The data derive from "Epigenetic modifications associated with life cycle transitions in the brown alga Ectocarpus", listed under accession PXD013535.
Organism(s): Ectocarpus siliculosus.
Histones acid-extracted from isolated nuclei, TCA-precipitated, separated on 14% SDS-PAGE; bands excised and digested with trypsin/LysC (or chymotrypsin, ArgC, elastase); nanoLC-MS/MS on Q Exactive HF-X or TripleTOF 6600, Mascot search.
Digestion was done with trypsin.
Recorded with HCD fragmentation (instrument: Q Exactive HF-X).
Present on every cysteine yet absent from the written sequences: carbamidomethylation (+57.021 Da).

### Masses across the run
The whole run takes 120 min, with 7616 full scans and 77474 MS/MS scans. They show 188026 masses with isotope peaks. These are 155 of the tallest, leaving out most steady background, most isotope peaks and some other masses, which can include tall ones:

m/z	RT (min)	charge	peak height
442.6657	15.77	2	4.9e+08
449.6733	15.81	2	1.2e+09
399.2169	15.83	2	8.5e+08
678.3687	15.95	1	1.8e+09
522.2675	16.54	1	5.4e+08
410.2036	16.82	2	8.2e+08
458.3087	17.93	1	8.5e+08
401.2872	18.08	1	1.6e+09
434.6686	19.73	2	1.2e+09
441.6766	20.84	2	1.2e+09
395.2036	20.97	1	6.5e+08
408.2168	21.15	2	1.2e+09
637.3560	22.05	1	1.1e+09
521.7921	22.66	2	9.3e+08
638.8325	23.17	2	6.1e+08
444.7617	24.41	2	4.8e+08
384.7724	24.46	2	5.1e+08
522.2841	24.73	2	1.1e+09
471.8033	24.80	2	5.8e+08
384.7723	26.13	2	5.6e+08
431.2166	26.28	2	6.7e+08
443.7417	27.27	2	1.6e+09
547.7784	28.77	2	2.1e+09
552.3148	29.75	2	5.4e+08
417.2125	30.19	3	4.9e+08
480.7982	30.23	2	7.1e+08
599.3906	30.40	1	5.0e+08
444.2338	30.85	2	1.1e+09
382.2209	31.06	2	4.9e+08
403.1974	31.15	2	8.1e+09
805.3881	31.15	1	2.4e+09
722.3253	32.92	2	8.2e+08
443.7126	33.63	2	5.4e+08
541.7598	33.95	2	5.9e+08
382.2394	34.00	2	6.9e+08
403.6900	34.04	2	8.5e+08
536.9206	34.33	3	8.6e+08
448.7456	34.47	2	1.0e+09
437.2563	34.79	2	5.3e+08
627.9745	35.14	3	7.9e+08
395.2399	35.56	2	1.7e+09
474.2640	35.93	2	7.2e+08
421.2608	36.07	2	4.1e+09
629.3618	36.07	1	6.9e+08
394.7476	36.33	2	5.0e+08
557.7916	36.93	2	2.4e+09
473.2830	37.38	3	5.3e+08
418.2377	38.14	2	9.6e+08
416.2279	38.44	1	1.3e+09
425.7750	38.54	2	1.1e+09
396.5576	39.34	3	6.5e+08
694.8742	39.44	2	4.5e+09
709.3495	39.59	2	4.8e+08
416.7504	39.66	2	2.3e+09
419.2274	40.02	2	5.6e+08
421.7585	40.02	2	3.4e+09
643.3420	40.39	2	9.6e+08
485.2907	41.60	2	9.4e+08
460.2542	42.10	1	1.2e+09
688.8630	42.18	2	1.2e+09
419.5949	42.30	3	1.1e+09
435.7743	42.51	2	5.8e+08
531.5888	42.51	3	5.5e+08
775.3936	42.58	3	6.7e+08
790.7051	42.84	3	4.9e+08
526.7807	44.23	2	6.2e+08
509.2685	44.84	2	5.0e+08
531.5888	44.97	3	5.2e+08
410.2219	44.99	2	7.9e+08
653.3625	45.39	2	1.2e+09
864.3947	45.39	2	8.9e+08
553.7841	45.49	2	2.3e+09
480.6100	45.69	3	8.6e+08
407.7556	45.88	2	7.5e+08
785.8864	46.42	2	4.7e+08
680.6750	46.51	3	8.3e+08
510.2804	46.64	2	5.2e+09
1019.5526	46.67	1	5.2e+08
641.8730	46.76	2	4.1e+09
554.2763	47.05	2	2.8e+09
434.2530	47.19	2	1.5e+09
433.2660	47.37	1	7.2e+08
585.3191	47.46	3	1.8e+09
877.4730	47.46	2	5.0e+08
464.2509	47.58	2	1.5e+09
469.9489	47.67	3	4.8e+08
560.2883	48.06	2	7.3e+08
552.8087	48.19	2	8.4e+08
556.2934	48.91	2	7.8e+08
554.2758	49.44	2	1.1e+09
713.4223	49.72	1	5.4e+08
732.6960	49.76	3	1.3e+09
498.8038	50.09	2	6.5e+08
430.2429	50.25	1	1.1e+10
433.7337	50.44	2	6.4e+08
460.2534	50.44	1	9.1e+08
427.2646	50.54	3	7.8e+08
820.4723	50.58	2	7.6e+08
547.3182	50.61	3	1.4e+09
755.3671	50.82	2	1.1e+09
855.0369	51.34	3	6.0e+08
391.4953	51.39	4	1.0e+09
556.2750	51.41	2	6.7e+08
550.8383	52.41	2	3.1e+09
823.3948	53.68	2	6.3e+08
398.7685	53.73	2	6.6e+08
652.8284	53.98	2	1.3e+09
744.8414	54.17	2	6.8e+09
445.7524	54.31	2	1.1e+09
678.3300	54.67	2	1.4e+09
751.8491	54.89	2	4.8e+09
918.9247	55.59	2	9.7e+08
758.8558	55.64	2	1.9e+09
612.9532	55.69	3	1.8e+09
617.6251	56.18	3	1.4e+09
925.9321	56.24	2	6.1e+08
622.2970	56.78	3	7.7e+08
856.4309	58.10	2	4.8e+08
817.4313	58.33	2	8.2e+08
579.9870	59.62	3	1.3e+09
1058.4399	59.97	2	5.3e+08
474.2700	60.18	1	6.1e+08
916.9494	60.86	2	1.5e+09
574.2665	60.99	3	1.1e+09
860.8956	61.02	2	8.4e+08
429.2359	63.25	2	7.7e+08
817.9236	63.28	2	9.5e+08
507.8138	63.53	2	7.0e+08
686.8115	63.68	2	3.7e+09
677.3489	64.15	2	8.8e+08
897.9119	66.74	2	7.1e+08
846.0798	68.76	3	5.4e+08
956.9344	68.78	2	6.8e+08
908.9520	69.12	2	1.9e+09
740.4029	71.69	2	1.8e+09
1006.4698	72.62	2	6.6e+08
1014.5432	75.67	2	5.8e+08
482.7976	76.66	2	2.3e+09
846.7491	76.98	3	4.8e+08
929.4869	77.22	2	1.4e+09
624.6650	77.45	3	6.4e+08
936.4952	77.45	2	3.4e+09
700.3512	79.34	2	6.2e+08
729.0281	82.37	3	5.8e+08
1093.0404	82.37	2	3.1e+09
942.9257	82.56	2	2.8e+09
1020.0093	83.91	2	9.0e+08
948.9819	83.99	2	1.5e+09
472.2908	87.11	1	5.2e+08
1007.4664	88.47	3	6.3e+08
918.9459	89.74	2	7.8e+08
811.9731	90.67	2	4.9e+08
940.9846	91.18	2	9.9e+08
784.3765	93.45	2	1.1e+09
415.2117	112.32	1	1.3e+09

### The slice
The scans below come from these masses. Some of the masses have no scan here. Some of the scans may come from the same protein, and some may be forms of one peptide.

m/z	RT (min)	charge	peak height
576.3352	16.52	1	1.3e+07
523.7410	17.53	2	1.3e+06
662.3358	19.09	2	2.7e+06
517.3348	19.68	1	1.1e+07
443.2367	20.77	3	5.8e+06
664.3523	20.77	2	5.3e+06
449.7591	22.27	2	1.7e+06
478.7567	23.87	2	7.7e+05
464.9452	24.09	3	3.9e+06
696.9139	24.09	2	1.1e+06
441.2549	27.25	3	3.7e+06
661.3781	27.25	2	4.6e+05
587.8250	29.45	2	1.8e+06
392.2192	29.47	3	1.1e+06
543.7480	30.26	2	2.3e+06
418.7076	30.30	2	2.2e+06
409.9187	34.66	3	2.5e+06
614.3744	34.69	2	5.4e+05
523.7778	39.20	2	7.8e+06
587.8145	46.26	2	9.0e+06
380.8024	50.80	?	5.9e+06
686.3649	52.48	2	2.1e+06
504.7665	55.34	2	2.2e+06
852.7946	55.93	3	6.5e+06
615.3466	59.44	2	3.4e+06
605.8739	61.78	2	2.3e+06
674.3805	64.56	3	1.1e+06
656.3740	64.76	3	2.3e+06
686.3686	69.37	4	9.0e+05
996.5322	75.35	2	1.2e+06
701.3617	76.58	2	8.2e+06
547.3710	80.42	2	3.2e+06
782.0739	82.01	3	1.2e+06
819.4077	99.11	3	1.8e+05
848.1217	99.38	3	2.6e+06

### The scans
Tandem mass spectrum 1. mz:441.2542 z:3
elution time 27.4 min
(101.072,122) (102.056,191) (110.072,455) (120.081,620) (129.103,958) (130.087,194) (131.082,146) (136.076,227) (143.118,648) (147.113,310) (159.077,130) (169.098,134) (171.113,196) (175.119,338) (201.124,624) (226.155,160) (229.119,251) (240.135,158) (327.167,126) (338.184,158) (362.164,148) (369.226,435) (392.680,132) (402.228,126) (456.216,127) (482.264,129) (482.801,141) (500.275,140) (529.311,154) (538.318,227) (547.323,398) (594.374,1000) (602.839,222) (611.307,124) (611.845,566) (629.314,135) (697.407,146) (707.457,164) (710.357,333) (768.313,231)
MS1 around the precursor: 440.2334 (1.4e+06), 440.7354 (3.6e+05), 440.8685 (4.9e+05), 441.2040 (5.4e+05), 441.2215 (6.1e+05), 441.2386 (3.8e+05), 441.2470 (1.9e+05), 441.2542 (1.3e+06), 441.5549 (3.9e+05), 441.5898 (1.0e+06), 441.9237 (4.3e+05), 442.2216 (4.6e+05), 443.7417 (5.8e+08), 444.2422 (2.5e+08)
Candidate: VEEEKLPKPPR (99%)
Source protein: Uncharacterized protein (Esi_0109_0024, D7FHL4)
Fragment matches: 102.06: E immonium | 175.12: y1 | 201.12: a2 | 229.12: b2 | 369.23: y3 | 482.80: y8^2 | 500.28: EEKL internal | 538.32: y9-H2O^2 | 547.32: y9^2 | 594.37: y5 | 602.84: y10-H2O^2 | 611.85: y10^2 | 707.46: y6

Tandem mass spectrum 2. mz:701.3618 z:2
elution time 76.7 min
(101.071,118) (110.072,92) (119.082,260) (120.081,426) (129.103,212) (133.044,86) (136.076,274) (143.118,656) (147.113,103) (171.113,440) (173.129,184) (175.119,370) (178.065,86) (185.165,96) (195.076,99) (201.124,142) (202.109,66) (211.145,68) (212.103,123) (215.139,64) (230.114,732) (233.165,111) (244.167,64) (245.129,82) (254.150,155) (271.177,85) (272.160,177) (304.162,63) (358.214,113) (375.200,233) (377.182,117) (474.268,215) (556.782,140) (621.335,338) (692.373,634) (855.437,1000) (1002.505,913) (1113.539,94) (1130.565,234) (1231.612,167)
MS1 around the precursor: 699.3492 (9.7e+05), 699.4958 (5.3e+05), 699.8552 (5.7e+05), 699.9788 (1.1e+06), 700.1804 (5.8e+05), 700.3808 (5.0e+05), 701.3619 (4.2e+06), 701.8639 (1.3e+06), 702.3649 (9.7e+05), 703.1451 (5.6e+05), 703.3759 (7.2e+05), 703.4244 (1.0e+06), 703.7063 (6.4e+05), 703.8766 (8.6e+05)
Candidate: GITQFYAFVAER (99%)
Source protein: RNA helicase (Esi_0021_0125, D7FQZ1)
Fragment matches: 101.07: Q immonium | 120.08: F immonium | 136.08: Y immonium | 143.12: a2 | 171.11: b2 | 175.12: y1 | 212.10: TQ-H2O internal | 215.14: IT internal | 230.11: TQ internal | 244.17: a3 | 254.15: b3-H2O | 272.16: b3 | 304.16: y2 | 375.20: y3 | 377.18: TQF internal | 474.27: y4 | 556.78: y9-H2O^2 | 621.34: y5 | 692.37: y6 | 855.44: y7 | 1002.51: y8 | 1113.54: y9-NH3 | 1130.57: y9 | 1231.61: y10

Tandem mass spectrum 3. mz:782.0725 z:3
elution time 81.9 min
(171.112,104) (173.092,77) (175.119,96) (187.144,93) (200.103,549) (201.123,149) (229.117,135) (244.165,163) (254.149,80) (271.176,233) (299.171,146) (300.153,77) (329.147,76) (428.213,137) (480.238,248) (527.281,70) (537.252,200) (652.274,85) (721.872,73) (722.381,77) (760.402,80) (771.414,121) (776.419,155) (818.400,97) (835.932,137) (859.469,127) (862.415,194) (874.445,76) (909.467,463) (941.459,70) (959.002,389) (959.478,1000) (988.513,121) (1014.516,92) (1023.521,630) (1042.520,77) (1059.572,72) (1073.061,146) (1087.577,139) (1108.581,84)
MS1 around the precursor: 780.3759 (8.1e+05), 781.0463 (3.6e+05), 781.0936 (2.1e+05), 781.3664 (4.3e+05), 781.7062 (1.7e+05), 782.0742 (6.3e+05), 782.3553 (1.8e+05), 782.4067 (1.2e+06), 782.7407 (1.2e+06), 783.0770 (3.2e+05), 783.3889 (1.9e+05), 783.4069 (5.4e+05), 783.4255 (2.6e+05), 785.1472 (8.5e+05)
Candidate: GAAVEVFEVLDRVPPIDSSSEK (99%)
Source protein: Uncharacterized protein (Esi_0109_0024, D7FHL4)
Fragment matches: 171.11: AV internal | 173.09: y3-H2O^2 | 200.10: b3 | 201.12: VE-CO internal | 229.12: VE internal | 271.18: a4 | 299.17: b4 | 300.15: AVE internal | 428.21: b5 | 480.24: y9^2 | 527.28: b6 | 537.25: y5 | 652.27: y6 | 721.87: y13^2 | 771.41: y14^2 | 835.93: y15^2 | 862.42: y8 | 909.47: y16^2 | 941.46: y9-H2O | 959.00: y17^2 | 1014.52: y18-H2O^2 | 1023.52: y18^2 | 1073.06: y19^2 | 1108.58: y20^2

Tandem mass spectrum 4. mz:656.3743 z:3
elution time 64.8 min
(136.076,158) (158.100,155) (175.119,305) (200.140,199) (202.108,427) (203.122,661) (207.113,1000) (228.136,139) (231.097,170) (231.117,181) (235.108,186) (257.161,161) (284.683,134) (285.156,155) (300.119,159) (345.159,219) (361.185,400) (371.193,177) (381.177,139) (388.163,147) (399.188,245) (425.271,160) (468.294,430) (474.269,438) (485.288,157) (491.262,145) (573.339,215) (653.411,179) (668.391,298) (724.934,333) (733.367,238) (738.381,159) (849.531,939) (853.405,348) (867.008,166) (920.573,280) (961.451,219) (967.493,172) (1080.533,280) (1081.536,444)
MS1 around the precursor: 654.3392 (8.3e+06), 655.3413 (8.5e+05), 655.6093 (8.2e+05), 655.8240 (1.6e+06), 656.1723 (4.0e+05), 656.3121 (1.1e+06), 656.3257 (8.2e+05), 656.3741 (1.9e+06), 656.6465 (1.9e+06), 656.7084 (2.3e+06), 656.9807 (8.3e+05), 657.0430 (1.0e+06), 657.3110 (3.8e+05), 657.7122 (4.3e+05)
Candidate: SFGGGILGGTSLAPVGKPPVR (90%)
Source protein: RanBP2-type domain-containing protein (Esi_0350_0026, D7FZ07)
Fragment matches: 175.12: y1 | 207.11: a2 | 228.14: GGI internal | 235.11: b2 | 257.16: y2-NH3 | 285.16: GGGI internal | 388.16: b5-H2O | 425.27: y8^2 | 468.29: y4 | 653.41: y6 | 668.39: y14^2 | 724.93: y15^2 | 849.53: y8 | 867.01: y19^2 | 920.57: y9
Probable second peptide in the scan: ETSVITEVM(ox)NNCVLGER (3+), giving 231.10: b2 | 361.19: y3 | 474.27: y4 | 573.34: y5 | 733.37: y6 | 961.45: y8

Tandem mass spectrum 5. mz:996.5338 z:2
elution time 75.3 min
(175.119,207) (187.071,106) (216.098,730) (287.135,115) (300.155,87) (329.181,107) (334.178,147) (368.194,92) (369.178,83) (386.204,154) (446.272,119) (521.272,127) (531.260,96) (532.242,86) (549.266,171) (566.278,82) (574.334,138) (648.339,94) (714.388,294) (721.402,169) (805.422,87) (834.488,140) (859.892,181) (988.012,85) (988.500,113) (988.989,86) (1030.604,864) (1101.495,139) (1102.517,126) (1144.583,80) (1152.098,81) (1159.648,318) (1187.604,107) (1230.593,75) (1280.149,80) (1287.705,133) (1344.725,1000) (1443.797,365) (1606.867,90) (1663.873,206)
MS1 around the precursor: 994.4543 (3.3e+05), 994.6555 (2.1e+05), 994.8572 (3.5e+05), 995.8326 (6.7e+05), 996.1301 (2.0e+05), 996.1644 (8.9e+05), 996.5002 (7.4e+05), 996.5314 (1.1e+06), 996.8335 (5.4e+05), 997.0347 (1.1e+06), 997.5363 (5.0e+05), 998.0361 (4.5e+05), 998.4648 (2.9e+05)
Candidate: SQIGYVGQEPVLFQGTIR (99%)
Source protein: Uncharacterized protein (Esi_0109_0024, D7FHL4)
Fragment matches: 175.12: y1 | 216.10: b2 | 287.14: QGT internal | 329.18: b3 | 334.18: IGY internal | 368.19: b4-H2O | 369.18: b4-NH3 | 386.20: b4 | 446.27: y4 | 521.27: a5 | 531.26: b5-H2O | 532.24: b5-NH3 | 549.27: b5 | 574.33: y5 | 648.34: b6 | 721.40: y6 | 834.49: y7 | 988.01: precursor-NH3^2 | 1030.60: y9 | 1159.65: y10 | 1287.71: y11 | 1344.73: y12 | 1443.80: y13 | 1606.87: y14 | 1663.87: y15

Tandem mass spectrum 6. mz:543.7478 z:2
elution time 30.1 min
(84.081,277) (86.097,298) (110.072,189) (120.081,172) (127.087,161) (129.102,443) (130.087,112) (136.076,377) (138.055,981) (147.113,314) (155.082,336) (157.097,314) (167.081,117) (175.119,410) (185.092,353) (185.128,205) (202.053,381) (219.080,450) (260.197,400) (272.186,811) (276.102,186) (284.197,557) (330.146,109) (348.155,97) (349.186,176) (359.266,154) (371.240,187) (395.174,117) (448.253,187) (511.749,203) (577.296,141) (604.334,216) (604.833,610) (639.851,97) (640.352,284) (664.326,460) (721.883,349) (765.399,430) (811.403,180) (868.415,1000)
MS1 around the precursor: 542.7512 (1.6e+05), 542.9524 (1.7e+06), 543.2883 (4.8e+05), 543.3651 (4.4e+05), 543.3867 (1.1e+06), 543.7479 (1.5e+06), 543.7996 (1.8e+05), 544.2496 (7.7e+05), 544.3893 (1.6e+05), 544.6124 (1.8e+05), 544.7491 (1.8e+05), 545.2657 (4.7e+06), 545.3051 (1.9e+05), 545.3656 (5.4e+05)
Candidate: AM(ox)GFSEVSSR (99%)
Source protein: Anion:sodium symporter (Esi_0183_0014, D7FNX4)
Fragment matches: 120.08: F immonium | 155.08: b2-CH4SO | 175.12: y1 | 219.08: b2 | 276.10: b3 | 349.19: y3 | 448.25: y4 | 511.75: precursor-CH4SO^2 | 577.30: y5 | 664.33: y6 | 811.40: y7 | 868.42: y8

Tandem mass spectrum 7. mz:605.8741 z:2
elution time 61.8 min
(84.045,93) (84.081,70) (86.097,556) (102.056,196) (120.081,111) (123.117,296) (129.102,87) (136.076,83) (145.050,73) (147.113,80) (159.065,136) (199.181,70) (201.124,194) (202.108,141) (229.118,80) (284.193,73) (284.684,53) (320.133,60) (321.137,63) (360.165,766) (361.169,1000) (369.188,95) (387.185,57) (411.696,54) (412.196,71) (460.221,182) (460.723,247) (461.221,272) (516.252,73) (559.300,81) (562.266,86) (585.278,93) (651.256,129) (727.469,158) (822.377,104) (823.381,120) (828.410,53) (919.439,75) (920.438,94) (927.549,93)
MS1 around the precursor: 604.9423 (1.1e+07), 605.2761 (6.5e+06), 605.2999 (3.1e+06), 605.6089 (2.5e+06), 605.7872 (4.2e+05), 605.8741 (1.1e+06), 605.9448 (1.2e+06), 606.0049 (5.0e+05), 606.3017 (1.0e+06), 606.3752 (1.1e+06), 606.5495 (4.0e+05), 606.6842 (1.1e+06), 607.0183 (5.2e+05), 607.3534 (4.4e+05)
Candidate: LGIAEPVIVTAK (90%)
Source protein: acetylornithine transaminase (ACOAT, D7G583)
Fragment matches: 84.05: E-H2O immonium | 84.08: K-NH3 immonium | 86.10: L/I immonium | 102.06: E immonium | 129.10: y1-H2O | 147.11: y1 | 201.12: y2-NH3 | 284.19: b3 | 727.47: y7 | 927.55: y9

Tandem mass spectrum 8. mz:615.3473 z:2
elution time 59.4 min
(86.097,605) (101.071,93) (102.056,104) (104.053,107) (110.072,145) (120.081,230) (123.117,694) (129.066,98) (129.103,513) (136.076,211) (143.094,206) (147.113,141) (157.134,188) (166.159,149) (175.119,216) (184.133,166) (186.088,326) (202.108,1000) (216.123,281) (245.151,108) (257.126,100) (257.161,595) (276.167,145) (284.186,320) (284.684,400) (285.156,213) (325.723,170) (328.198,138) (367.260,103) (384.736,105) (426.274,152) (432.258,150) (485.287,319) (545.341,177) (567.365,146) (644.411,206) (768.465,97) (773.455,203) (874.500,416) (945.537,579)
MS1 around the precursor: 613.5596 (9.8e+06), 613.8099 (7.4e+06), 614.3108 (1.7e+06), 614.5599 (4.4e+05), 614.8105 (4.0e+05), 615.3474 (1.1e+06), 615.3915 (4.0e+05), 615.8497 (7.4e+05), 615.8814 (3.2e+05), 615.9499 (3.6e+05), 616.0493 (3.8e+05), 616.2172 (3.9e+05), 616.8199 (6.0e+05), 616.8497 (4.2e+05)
Candidate: AGGVATEVLSGIR (99%)
Source protein: Uncharacterized protein (Esi_0109_0024, D7FHL4)
Fragment matches: 86.10: L/I immonium | 101.07: a2 | 102.06: E immonium | 129.07: b2 | 175.12: y1 | 186.09: b3 | 257.16: a4 | 285.16: b4 | 328.20: y3-NH3 | 432.26: y4 | 545.34: y5 | 644.41: y6 | 773.46: y7 | 874.50: y8 | 945.54: y9

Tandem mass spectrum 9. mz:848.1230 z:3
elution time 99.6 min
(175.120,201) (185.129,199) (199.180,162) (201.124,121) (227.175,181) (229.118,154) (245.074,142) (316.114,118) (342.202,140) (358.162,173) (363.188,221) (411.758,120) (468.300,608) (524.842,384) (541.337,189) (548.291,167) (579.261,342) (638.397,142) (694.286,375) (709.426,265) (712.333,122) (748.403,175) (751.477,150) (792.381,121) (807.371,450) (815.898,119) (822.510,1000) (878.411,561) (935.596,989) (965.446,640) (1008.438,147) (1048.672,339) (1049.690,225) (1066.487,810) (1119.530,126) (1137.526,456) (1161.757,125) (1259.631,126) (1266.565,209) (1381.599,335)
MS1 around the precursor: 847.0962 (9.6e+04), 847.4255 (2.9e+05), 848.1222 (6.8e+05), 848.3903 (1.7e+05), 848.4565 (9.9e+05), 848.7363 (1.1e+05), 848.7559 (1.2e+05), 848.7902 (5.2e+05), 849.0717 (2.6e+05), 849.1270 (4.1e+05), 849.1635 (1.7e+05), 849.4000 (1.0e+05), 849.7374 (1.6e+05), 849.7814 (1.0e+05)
Candidate: AIIKDPAILLLDEATSALDSESEK (99%)
Source protein: Uncharacterized protein (Esi_0109_0024, D7FHL4)
Fragment matches: 185.13: b2 | 199.18: II-CO internal | 201.12: LD-CO internal | 227.18: II internal | 229.12: LD internal | 245.07: DE internal | 316.11: DEA internal | 342.20: LLD internal | 358.16: LDE internal | 363.19: y3 | 411.76: b8^2 | 468.30: b9^2 | 524.84: b10^2 | 541.34: b5 | 579.26: y5 | 638.40: b6 | 694.29: y6 | 709.43: b7 | 807.37: y7 | 822.51: b8 | 878.41: y8 | 935.60: b9 | 965.45: y9 | 1048.67: b10 | 1066.49: y10 | 1119.53: y11-H2O | 1137.53: y11 | 1161.76: b11 | 1266.57: y12 | 1381.60: y13

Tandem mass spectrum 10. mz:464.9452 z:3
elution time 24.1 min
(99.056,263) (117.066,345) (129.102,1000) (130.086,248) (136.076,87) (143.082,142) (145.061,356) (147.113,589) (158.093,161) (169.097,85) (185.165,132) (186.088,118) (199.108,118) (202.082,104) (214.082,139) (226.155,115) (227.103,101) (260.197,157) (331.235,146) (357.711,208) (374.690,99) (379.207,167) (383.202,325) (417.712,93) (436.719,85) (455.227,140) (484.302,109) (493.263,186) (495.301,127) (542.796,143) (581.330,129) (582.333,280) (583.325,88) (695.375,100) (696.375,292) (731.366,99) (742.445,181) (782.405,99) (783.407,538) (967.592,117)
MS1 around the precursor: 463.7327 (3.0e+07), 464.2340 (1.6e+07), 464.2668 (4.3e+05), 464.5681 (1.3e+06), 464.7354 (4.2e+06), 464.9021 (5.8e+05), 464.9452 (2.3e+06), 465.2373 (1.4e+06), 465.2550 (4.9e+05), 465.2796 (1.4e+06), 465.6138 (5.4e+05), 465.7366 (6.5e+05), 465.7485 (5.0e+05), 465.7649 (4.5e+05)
Candidate: AKPEPKPQVSIAK (90%)
Source protein: Uncharacterized protein (Esi_0109_0024, D7FHL4)
Fragment matches: 129.10: y1-H2O | 130.09: y1-NH3 | 147.11: y1 | 331.24: y3 | 484.30: y9^2 | 742.45: y7 | 967.59: y9

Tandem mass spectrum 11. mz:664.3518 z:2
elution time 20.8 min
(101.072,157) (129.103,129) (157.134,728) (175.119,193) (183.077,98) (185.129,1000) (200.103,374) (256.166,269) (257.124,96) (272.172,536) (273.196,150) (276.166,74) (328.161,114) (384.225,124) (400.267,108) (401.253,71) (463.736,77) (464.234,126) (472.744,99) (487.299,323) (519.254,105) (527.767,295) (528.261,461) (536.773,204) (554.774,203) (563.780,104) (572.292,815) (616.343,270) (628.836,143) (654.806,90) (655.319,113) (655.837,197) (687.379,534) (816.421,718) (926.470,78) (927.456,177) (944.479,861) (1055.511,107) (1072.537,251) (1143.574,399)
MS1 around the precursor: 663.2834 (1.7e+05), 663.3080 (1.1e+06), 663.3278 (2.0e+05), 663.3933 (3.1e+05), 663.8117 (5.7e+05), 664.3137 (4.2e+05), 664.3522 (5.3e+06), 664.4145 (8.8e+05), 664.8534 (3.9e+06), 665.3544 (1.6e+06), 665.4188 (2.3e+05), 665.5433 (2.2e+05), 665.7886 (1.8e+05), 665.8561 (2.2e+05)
Candidate: ALAQQEAESKPR (99%)
Source protein: Uncharacterized protein (Esi_0085_0094, D7G7U7)
Fragment matches: 101.07: Q immonium | 157.13: a2 | 175.12: y1 | 185.13: b2 | 200.10: AQ internal | 256.17: b3 | 257.12: QQ internal | 272.17: y2 | 328.16: AQQ internal | 384.23: b4 | 400.27: y3 | 463.74: y8-H2O^2 | 464.23: y8-NH3^2 | 472.74: y8^2 | 487.30: y4 | 527.77: y9-H2O^2 | 528.26: y9-NH3^2 | 536.77: y9^2 | 563.78: y10-NH3^2 | 572.29: y10^2 | 616.34: y5 | 628.84: y11^2 | 655.84: precursor-NH3^2 | 687.38: y6 | 816.42: y7 | 926.47: y8-H2O | 927.46: y8-NH3 | 944.48: y8 | 1055.51: y9-NH3 | 1072.54: y9 | 1143.57: y10

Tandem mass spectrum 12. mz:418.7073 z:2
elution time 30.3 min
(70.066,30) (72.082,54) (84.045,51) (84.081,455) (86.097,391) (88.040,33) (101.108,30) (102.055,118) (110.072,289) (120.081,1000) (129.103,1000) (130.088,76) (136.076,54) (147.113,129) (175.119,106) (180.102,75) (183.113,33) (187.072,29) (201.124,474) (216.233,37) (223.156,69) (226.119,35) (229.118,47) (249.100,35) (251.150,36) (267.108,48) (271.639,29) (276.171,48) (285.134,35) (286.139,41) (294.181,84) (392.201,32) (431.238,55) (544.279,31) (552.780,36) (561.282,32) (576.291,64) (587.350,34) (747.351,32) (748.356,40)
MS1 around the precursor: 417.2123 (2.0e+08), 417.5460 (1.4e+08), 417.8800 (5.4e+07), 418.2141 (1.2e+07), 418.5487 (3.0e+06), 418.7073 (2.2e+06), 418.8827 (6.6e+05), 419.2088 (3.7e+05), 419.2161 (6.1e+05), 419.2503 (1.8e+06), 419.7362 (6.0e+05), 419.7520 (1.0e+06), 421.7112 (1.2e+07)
Candidate: none found

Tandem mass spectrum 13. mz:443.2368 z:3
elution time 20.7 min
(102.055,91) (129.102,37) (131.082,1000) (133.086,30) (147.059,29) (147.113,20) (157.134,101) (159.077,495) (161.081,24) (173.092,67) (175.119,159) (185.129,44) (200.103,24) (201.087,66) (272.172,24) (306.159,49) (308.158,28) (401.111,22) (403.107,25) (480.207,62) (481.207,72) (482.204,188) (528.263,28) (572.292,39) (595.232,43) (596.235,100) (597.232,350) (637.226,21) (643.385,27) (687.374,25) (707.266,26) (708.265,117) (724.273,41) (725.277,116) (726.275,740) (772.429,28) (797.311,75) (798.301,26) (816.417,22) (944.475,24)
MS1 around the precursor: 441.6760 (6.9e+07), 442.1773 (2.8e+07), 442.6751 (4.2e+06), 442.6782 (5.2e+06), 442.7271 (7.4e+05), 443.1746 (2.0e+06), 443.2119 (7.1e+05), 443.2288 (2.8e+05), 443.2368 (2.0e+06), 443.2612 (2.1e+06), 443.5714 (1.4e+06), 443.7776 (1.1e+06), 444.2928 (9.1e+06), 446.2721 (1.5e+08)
Same neutral mass as scan 11, at another charge and at about the same time. Shared peaks include scan 11's b2, y1, y2, y6, y7, y8 and y10^2.
Candidate: ALAQQEAESKPR (90%)
Source protein: Uncharacterized protein (Esi_0085_0094, D7G7U7)
Fragment matches: 102.06: E immonium | 157.13: a2 | 175.12: y1 | 185.13: b2 | 272.17: y2 | 528.26: y9-NH3^2 | 572.29: y10^2 | 687.37: y6 | 816.42: y7 | 944.48: y8

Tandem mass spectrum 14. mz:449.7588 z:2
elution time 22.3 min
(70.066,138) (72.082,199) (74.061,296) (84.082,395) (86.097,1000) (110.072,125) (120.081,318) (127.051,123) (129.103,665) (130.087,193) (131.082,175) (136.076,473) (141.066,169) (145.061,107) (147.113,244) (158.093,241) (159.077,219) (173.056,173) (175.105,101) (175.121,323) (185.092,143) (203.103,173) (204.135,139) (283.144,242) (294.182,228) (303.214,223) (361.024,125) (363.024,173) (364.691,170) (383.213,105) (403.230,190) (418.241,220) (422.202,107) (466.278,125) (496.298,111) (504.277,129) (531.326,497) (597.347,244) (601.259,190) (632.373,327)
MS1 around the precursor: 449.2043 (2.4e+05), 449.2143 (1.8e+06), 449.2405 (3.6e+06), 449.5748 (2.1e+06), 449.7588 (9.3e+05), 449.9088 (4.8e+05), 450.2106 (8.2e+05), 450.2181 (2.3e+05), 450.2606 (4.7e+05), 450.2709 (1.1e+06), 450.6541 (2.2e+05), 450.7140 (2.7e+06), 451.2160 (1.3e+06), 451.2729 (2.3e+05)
Candidate: TTVTIAHR (99%)
Source protein: Uncharacterized protein (Esi_0109_0024, D7FHL4)
Fragment matches: 72.08: V immonium | 74.06: a1 | 86.10: L/I immonium | 110.07: H immonium | 158.09: y1-NH3 | 175.11: a2 | 175.12: y1 | 185.09: b2-H2O | 203.10: b2 | 383.21: y3 | 496.30: y4 | 597.35: y5
Probable second peptide in the scan: ADKDGNLTLDRK (3+), giving 147.11: y1 | 303.21: y2 | 418.24: y3 | 531.33: y4 | 601.26: b6 | 632.37: y5

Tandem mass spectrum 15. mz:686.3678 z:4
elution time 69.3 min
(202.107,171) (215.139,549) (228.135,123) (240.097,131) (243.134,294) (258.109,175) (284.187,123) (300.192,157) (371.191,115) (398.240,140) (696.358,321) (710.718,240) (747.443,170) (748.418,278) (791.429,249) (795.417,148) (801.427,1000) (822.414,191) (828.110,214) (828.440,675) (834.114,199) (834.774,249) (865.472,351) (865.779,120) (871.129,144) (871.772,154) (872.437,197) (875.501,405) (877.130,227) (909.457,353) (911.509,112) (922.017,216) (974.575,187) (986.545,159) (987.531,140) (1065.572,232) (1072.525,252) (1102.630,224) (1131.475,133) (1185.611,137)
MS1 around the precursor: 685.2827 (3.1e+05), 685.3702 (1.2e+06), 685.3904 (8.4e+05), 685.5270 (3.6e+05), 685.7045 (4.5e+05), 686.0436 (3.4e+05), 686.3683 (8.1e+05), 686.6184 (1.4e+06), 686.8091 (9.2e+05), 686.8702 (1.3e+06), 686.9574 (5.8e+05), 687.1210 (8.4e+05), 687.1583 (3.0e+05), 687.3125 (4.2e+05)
Candidate: IEQELGTEIKPIPAVIDR(me)DLYCR (15%) / IEQELGTEIKPIPAVID(me)RDLYCR (10%) / IEQELGTEIKPIPAVIDRD(me)LYCR (10%)
The fragments leave the site open.
Source protein: RNA helicase (Esi_0021_0125, D7FQZ1), if the peptide is right
Fragment matches under the best match: 215.14: a2 | 240.10: EQ-H2O internal | 243.13: b2 | 258.11: EQ internal | 371.19: b3 | 696.36: y11^2 | 710.72: y18^3 | 748.42: y19^3 | 791.43: y20^3 | 801.43: y13^2 | 834.11: y21^3 | 865.47: y14^2 | 877.13: y22^3 | 922.02: y15^2 | 986.55: y16^2 | 1065.57: y18^2

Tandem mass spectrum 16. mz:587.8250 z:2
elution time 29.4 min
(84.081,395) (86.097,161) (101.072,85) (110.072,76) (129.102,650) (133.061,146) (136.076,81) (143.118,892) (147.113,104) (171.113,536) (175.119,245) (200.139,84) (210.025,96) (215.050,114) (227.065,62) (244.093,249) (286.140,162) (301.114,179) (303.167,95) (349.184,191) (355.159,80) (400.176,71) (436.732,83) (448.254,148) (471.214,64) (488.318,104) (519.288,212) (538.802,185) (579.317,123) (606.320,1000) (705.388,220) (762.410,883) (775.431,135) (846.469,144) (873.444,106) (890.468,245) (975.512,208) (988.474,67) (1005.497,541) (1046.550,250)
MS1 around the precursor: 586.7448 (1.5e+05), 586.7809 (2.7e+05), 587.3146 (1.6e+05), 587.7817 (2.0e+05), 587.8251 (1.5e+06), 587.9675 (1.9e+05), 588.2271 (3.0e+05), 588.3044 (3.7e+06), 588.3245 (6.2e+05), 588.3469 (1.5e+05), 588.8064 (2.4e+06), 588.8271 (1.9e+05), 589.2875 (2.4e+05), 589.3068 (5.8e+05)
Candidate: KAEATADSLIR (99%)
Source protein: Uncharacterized protein (Esi_0085_0094, D7G7U7)
Fragment matches: 84.08: K-NH3 immonium | 86.10: L/I immonium | 175.12: y1 | 200.14: b2 | 488.32: y4 | 579.32: precursor-NH3^2 | 775.43: y7 | 846.47: y8 | 975.51: y9 | 1046.55: y10
Probable second peptide in the scan: AVDQGVSAVSSR (2+), giving 171.11: b2 | 286.14: b3 | 349.18: y3 | 448.25: y4 | 519.29: y5 | 606.32: y6 | 705.39: y7 | 762.41: y8 | 890.47: y9 | 1005.50: y10

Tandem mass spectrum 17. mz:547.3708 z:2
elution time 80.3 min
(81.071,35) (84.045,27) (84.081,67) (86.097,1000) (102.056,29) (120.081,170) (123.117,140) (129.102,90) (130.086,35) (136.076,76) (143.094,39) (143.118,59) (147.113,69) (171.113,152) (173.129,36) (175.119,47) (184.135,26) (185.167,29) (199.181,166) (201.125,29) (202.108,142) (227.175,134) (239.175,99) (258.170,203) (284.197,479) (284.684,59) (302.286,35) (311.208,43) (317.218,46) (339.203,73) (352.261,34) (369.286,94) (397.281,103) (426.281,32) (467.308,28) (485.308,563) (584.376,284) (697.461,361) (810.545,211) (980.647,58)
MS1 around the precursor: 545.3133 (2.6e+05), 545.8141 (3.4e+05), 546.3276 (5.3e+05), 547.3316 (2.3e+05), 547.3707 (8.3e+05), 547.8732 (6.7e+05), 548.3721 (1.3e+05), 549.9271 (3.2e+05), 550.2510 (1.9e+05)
Candidate: LGLLLVPAGLK (99%)
Source protein: acetylornithine transaminase (ACOAT, D7G583)
Fragment matches: 84.08: K-NH3 immonium | 86.10: L/I immonium | 129.10: y1-H2O | 130.09: y1-NH3 | 143.12: a2 | 147.11: y1 | 171.11: b2 | 199.18: LL-CO internal | 227.18: LL internal | 284.20: b3 | 317.22: y3 | 339.20: PAGL internal | 369.29: a4 | 397.28: b4 | 485.31: y5 | 584.38: y6 | 697.46: y7 | 810.55: y8 | 980.65: y10

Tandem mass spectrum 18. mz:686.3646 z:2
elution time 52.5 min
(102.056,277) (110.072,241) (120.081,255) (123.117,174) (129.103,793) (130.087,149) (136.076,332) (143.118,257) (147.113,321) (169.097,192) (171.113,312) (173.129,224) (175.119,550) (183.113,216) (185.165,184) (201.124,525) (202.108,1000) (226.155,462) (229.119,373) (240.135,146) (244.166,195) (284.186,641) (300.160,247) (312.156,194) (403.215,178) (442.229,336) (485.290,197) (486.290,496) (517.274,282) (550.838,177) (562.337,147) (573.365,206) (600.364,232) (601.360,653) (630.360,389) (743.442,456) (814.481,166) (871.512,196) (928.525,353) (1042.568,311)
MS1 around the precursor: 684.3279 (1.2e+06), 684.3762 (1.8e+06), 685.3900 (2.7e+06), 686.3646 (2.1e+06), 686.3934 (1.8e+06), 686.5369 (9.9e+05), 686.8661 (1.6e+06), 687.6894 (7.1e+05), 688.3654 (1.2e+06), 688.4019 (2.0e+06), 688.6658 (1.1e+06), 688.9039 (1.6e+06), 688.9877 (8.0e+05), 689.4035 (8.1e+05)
Candidate: LSENGGALLENVR (99%)
Source protein: acetylornithine transaminase (ACOAT, D7G583)
Fragment matches: 102.06: E immonium | 173.13: a2 | 175.12: y1 | 183.11: b2-H2O | 201.12: b2 | 312.16: b3-H2O | 517.27: y4 | 630.36: y5 | 743.44: y6 | 814.48: y7 | 928.53: y9 | 1042.57: y10

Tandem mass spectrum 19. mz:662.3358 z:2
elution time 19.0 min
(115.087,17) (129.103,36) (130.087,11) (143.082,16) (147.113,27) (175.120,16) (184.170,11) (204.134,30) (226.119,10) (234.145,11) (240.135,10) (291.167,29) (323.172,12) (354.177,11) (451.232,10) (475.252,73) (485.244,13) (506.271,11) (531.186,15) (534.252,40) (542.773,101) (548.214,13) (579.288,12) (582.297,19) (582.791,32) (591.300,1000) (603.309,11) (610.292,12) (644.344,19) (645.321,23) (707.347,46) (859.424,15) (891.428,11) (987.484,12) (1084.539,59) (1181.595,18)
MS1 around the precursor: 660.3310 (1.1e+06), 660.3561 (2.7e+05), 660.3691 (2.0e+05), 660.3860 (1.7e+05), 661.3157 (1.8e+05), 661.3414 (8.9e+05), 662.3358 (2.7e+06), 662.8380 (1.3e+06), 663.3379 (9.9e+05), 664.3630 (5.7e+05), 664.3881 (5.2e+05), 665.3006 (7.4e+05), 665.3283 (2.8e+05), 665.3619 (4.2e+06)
Candidate: AAPPQQQQPSSGK (99%)
Source protein: Uncharacterized protein (Esi_0085_0094, D7G7U7)
Fragment matches: 115.09: a2 | 129.10: y1-H2O | 130.09: y1-NH3 | 143.08: b2 | 147.11: y1 | 204.13: y2 | 226.12: PQ internal | 240.14: b3 | 291.17: y3 | 323.17: PPQ internal | 354.18: PQQ internal | 451.23: PPQQ internal | 475.25: y5 | 485.24: y9-H2O^2 | 542.77: y10^2 | 579.29: PPQQQ internal | 582.30: y11-H2O^2 | 582.79: y11-NH3^2 | 591.30: y11^2 | 603.31: y6 | 610.29: PQQQQ internal | 707.35: PPQQQQ internal | 859.42: y8 | 987.48: y9 | 1084.54: y10 | 1181.60: y11

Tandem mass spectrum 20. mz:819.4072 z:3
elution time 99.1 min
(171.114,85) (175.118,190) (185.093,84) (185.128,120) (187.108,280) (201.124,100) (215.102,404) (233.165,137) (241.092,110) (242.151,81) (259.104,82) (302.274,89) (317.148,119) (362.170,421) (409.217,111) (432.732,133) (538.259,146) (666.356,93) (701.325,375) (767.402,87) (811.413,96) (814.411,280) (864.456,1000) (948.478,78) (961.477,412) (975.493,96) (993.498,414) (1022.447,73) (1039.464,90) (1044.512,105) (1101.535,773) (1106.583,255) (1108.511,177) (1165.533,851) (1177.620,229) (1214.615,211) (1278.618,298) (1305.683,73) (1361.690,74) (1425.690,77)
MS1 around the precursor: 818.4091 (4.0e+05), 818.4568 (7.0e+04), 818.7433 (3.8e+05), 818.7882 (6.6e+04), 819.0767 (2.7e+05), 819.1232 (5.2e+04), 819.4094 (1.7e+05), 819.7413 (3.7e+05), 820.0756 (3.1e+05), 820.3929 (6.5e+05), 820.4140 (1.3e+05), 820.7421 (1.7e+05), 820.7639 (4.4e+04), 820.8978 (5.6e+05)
Candidate: unknown

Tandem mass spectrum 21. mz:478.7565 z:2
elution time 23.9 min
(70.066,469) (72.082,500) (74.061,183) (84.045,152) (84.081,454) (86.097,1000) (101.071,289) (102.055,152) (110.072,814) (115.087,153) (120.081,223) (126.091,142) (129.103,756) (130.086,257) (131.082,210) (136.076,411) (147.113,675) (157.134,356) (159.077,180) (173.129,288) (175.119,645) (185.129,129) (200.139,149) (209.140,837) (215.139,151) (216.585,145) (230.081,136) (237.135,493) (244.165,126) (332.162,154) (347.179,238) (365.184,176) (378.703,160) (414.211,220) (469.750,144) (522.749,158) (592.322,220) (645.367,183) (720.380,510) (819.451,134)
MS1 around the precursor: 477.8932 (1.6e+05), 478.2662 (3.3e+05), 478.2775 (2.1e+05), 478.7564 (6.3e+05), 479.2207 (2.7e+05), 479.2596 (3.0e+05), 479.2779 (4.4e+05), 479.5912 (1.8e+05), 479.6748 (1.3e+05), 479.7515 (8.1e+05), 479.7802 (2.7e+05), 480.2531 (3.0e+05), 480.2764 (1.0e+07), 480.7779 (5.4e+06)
Candidate: HVYPERR (30%) / HVNFINGR (10%)
Different peptides fit this precursor.
Source protein: Ankyrin repeat protein (Esi_0007_0110, D8LS36), if the peptide is right
Fragment matches under the best match: 70.07: P immonium | 72.08: V immonium | 84.05: E-H2O immonium | 102.06: E immonium | 110.07: H immonium | 136.08: Y immonium | 175.12: y1 | 209.14: a2 | 237.14: b2 | 469.75: precursor-H2O^2 | 720.38: y5 | 819.45: y6

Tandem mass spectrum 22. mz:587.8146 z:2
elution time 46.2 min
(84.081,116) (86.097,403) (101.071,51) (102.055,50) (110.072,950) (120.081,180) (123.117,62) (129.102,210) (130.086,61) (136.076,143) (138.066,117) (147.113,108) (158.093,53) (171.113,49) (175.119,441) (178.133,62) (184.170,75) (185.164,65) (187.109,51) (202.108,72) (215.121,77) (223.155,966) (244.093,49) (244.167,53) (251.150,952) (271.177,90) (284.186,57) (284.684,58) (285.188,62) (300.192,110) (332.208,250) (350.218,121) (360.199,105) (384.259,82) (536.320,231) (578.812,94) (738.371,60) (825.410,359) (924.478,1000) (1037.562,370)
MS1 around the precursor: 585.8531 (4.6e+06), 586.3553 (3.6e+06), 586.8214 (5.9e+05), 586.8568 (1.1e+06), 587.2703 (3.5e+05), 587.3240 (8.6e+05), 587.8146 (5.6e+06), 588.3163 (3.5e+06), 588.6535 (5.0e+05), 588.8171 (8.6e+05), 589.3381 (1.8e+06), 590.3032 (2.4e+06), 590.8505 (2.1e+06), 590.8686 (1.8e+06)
Candidate: HLVSSDLFTR (99%)
Source protein: RNA helicase (Esi_0021_0125, D7FQZ1)
Fragment matches: 86.10: L/I immonium | 110.07: H immonium | 120.08: F immonium | 158.09: y1-NH3 | 175.12: y1 | 187.11: VS internal | 223.16: a2 | 251.15: b2 | 300.19: LVS internal | 332.21: b3-H2O | 350.22: b3 | 536.32: y4 | 578.81: precursor-H2O^2 | 738.37: y6 | 825.41: y7 | 924.48: y8 | 1037.56: y9

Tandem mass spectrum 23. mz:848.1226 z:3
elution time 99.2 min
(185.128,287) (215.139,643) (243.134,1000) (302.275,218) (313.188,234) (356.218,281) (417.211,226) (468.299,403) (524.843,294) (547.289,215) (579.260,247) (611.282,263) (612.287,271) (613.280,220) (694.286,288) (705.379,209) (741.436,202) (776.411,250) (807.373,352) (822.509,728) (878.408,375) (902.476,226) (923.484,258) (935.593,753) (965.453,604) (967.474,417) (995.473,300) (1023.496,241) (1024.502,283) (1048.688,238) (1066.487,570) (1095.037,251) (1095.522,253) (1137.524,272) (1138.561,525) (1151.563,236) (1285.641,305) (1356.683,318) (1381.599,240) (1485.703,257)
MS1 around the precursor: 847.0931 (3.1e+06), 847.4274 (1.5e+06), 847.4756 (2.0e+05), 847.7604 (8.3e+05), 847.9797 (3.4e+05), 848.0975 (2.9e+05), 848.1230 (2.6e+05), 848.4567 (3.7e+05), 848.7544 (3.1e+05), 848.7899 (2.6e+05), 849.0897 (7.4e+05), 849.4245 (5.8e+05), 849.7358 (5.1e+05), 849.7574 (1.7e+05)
The same precursor as scan 9 and at about the same time. The peaks in common include scan 9's y5, y6, y7, y8, y9, y10, y11 and y13.
Candidate: AIIKDPAILLLDEATSALDSESEK (99%)
Source protein: Uncharacterized protein (Esi_0109_0024, D7FHL4)
Fragment matches: 185.13: b2 | 468.30: b9^2 | 524.84: b10^2 | 579.26: y5 | 694.29: y6 | 807.37: y7 | 822.51: b8 | 878.41: y8 | 935.59: b9 | 965.45: y9 | 1048.69: b10 | 1066.49: y10 | 1137.52: y11 | 1381.60: y13

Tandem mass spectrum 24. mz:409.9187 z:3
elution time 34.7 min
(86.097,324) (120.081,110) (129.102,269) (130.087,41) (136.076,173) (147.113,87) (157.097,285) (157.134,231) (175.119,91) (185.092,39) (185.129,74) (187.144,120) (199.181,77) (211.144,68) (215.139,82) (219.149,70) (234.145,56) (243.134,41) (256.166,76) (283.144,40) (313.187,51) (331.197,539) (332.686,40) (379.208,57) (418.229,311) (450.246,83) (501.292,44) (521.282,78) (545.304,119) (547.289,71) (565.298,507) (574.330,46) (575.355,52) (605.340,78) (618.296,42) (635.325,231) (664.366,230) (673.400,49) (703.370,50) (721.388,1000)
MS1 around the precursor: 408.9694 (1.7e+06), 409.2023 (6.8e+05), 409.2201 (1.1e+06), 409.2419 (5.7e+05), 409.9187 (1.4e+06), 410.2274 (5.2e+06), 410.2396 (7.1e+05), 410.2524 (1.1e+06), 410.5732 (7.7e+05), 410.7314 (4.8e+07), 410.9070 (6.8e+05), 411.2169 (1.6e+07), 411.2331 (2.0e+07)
Candidate: LLNTIKPSSVR (90%)
Source protein: Calponin-homology (CH) domain-containing protein (Esi_0018_0146, D7FNP0)
Fragment matches: 86.10: L/I immonium | 175.12: y1 | 199.18: a2 | 501.29: y9^2 | 545.30: y5 | 673.40: y6

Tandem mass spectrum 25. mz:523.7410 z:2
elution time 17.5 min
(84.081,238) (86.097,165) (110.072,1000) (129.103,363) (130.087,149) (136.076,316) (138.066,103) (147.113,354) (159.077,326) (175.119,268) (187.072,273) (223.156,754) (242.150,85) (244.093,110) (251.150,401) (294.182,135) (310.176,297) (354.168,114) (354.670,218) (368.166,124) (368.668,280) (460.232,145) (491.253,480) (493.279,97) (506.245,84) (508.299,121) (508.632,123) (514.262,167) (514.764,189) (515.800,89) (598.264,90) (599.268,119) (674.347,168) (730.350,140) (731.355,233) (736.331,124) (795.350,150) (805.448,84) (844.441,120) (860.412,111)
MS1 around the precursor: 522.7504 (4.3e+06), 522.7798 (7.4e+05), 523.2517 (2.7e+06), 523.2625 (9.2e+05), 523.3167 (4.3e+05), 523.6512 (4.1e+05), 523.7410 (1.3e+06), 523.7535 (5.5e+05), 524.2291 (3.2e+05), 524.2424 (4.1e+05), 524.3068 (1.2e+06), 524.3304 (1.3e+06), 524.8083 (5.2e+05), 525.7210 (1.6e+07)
Candidate: DAGEGEQAAAK (90%)
Source protein: Uncharacterized protein (Esi_0109_0024, D7FHL4)
Fragment matches: 84.08: K-NH3 immonium | 129.10: y1-H2O | 130.09: y1-NH3 | 147.11: y1 | 159.08: a2 | 187.07: b2 | 244.09: b3 | 674.35: y7 | 860.41: y9

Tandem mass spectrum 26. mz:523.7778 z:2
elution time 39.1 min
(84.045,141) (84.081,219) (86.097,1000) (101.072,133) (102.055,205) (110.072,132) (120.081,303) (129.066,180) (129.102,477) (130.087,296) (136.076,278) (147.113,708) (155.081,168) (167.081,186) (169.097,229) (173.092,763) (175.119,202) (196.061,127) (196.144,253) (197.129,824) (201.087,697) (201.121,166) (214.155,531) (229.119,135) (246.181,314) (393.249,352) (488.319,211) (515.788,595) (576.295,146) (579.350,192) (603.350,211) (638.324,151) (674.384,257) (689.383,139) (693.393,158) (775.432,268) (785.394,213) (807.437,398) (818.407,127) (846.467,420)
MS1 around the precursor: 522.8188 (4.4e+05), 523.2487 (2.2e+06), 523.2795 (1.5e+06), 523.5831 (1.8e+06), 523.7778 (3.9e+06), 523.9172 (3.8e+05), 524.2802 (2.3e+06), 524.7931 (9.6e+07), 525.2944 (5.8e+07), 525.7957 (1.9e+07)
Against scan 16, this peptide measures about 128.09 Da lighter. Shared peaks include that scan's y1, y4, y7 and y8.
Candidate: AEATADSLIR (99%)
Source protein: Uncharacterized protein (Esi_0085_0094, D7G7U7)
Fragment matches: 84.05: E-H2O immonium | 86.10: L/I immonium | 102.06: E immonium | 173.09: a2 | 175.12: y1 | 201.09: b2 | 488.32: y4 | 603.35: y5 | 674.38: y6 | 775.43: y7 | 846.47: y8

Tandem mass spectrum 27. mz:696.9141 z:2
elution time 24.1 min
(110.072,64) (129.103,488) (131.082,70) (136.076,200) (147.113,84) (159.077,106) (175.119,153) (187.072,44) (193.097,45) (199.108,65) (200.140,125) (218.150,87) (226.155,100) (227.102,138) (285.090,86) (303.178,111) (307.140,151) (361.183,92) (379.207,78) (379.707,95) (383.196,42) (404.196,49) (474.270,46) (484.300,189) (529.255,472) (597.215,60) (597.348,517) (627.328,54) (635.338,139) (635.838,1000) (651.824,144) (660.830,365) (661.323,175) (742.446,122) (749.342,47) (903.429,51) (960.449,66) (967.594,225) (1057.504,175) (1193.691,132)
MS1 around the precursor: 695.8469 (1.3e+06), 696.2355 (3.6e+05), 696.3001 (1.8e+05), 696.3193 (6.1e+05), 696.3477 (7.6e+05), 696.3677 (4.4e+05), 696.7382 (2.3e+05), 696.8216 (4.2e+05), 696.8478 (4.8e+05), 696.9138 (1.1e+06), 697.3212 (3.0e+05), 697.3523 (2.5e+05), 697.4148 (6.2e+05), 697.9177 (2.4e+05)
The same neutral mass as scan 10, in a different charge state and at about the same time. Recurring here: scan 10's y1, y7, y9 and y9^2.
Candidate: AKPEPKPQVSIAK (90%)
Source protein: Uncharacterized protein (Esi_0109_0024, D7FHL4)
Fragment matches: 129.10: y1-H2O | 147.11: y1 | 200.14: b2 | 218.15: y2 | 484.30: y9^2 | 597.35: y11^2 | 742.45: y7 | 967.59: y9 | 1193.69: y11

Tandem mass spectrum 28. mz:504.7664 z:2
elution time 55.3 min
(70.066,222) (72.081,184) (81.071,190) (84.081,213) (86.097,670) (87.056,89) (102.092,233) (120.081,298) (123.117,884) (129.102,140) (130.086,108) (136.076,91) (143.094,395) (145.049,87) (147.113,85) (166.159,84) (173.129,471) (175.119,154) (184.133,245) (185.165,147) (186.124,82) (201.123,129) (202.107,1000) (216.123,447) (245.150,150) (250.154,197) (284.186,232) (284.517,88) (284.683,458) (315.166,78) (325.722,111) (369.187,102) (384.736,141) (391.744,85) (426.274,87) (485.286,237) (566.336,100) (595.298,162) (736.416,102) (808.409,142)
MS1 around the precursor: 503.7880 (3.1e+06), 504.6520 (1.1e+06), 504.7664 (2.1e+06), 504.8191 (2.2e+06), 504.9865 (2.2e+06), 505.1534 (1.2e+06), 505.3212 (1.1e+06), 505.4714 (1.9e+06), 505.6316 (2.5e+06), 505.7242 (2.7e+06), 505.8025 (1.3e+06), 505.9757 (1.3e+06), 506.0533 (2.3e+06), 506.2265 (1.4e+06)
Candidate: SLNVAWYR (99%)
Source protein: Uncharacterized protein (Esi_0109_0024, D7FHL4)
Fragment matches: 72.08: V immonium | 86.10: L/I immonium | 87.06: N immonium | 136.08: Y immonium | 173.13: a2 | 175.12: y1 | 201.12: b2 | 315.17: b3 | 595.30: y4 | 808.41: y6

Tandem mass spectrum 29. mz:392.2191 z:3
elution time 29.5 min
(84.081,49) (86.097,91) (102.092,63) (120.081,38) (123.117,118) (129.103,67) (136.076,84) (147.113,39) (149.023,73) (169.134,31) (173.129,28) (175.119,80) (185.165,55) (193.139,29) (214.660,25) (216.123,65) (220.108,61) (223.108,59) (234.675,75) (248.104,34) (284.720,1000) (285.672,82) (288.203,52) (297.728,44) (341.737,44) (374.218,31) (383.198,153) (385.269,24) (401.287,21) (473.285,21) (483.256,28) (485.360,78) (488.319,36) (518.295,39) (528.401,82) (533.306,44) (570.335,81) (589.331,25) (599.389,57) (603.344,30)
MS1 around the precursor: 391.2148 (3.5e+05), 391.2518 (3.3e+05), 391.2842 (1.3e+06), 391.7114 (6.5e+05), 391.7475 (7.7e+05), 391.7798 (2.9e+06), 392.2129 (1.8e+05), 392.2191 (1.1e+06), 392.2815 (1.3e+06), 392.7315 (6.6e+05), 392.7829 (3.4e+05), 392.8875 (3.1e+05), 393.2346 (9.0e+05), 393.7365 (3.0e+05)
Relative to scan 26, the neutral mass is about 128.09 Da heavier. The peaks in common include scan 26's y1, y4 and y5.
Candidate: KAEATADSLIR (99%)
Source protein: Uncharacterized protein (Esi_0085_0094, D7G7U7)
Fragment matches: 84.08: K-NH3 immonium | 86.10: L/I immonium | 175.12: y1 | 288.20: y2 | 401.29: y3 | 483.26: b5-H2O | 488.32: y4 | 603.34: y5

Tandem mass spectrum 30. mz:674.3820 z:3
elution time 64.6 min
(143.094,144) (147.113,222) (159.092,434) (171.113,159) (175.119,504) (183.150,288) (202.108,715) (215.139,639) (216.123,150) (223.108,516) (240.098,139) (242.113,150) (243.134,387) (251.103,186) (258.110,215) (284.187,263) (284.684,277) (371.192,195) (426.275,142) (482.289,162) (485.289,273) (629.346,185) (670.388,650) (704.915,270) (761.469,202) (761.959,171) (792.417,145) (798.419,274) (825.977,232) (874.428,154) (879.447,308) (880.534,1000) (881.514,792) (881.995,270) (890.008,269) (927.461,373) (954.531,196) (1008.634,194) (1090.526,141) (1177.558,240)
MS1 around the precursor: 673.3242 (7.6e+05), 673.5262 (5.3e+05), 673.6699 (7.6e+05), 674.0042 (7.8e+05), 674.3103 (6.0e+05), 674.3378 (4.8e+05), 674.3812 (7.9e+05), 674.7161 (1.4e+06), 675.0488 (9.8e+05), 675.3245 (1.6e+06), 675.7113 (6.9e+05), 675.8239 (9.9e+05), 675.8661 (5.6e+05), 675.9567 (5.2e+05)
Candidate: IEQELGTEIKPIPAVIDR (90%)
Source protein: RNA helicase (Esi_0021_0125, D7FQZ1)
Fragment matches: 175.12: y1 | 215.14: a2 | 243.13: b2 | 371.19: b3 | 670.39: y6 | 704.92: y13^2 | 825.98: y15^2 | 880.53: y8 | 890.01: y16^2 | 954.53: y17^2 | 1008.63: y9

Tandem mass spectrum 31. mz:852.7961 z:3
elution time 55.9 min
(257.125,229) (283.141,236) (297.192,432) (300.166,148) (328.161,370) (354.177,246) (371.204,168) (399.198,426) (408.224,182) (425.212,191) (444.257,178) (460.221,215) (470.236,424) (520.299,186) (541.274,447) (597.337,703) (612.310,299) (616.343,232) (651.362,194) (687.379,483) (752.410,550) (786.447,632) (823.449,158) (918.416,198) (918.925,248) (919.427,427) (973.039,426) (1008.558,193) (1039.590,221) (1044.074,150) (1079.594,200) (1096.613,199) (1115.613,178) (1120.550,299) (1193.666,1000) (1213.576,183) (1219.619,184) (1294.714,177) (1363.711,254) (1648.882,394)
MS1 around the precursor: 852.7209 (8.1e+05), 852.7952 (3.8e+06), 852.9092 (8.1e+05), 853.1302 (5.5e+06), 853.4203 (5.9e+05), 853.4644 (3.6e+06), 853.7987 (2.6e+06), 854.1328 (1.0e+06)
Candidate: unassigned

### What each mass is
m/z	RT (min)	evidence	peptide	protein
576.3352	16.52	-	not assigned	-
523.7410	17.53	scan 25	DAGEGEQAAAK	Uncharacterized protein (D7FHL4)
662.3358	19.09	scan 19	AAPPQQQQPSSGK	Uncharacterized protein (D7G7U7)
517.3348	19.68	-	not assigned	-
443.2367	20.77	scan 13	ALAQQEAESKPR	Uncharacterized protein (D7G7U7)
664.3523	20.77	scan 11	ALAQQEAESKPR	Uncharacterized protein (D7G7U7)
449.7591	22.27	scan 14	TTVTIAHR	Uncharacterized protein (D7FHL4)
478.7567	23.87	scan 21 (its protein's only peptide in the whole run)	HVYPERR (only a guess)	Ankyrin repeat protein (D8LS36), if the peptide is right (rests on one peptide)
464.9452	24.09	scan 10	AKPEPKPQVSIAK	Uncharacterized protein (D7FHL4)
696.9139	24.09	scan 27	AKPEPKPQVSIAK	Uncharacterized protein (D7FHL4)
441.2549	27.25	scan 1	VEEEKLPKPPR	Uncharacterized protein (D7FHL4)
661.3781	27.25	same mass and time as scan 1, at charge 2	VEEEKLPKPPR	Uncharacterized protein (D7FHL4)
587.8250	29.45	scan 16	KAEATADSLIR	Uncharacterized protein (D7G7U7)
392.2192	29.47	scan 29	KAEATADSLIR	Uncharacterized protein (D7G7U7)
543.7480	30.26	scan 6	AM(ox)GFSEVSSR	Anion:sodium symporter (D7FNX4)
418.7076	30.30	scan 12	not assigned	-
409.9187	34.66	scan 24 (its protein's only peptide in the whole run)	LLNTIKPSSVR	Calponin-homology (CH) domain-containing protein (D7FNP0) (rests on one peptide)
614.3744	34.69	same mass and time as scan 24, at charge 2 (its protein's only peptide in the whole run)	LLNTIKPSSVR	Calponin-homology (CH) domain-containing protein (D7FNP0) (rests on one peptide)
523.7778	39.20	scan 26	AEATADSLIR	Uncharacterized protein (D7G7U7)
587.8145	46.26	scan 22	HLVSSDLFTR	RNA helicase (D7FQZ1)
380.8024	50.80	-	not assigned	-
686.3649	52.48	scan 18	LSENGGALLENVR	ACOAT
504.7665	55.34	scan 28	SLNVAWYR	Uncharacterized protein (D7FHL4)
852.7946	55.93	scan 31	not assigned	-
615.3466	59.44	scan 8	AGGVATEVLSGIR	Uncharacterized protein (D7FHL4)
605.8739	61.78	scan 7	LGIAEPVIVTAK	ACOAT
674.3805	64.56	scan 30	IEQELGTEIKPIPAVIDR	RNA helicase (D7FQZ1)
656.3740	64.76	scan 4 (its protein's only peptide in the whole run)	SFGGGILGGTSLAPVGKPPVR	RanBP2-type domain-containing protein (D7FZ07) (rests on one peptide)
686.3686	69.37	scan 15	IEQELGTEIKPIPAVIDR(me)DLYCR (only a guess)	RNA helicase (D7FQZ1), if the peptide is right
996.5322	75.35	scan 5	SQIGYVGQEPVLFQGTIR	Uncharacterized protein (D7FHL4)
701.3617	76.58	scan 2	GITQFYAFVAER	RNA helicase (D7FQZ1)
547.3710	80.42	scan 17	LGLLLVPAGLK	ACOAT
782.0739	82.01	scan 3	GAAVEVFEVLDRVPPIDSSSEK	Uncharacterized protein (D7FHL4)
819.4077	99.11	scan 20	not assigned	-
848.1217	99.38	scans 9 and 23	AIIKDPAILLLDEATSALDSESEK	Uncharacterized protein (D7FHL4)

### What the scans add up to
- Scans 1, 3, 5, 8, 9, 10, 14, 23, 25, 27 and 28: 9 peptides of Uncharacterized protein (Esi_0109_0024, D7FHL4). These scans cover residues 20-32, 217-229, 328-349, 428-435, 512-535, 551-558, 662-672, 914-924 and 1034-1051 of its 1204 residues.
- Scans 2, 22 and 30: 3 peptides of RNA helicase (Esi_0021_0125, D7FQZ1). These scans cover residues 112-123, 191-200 and 253-270 of its 275 residues. Scan 15 may belong here too.
- Scans 7, 17 and 18: 3 peptides of acetylornithine transaminase (ACOAT, D7G583). These scans cover residues 180-191, 370-382 and 435-445 of its 478 residues.
- Scans 11, 13, 16, 19, 26 and 29: 4 peptides of Uncharacterized protein (Esi_0085_0094, D7G7U7). These scans cover residues 61-71 and 119-143 of its 187 residues.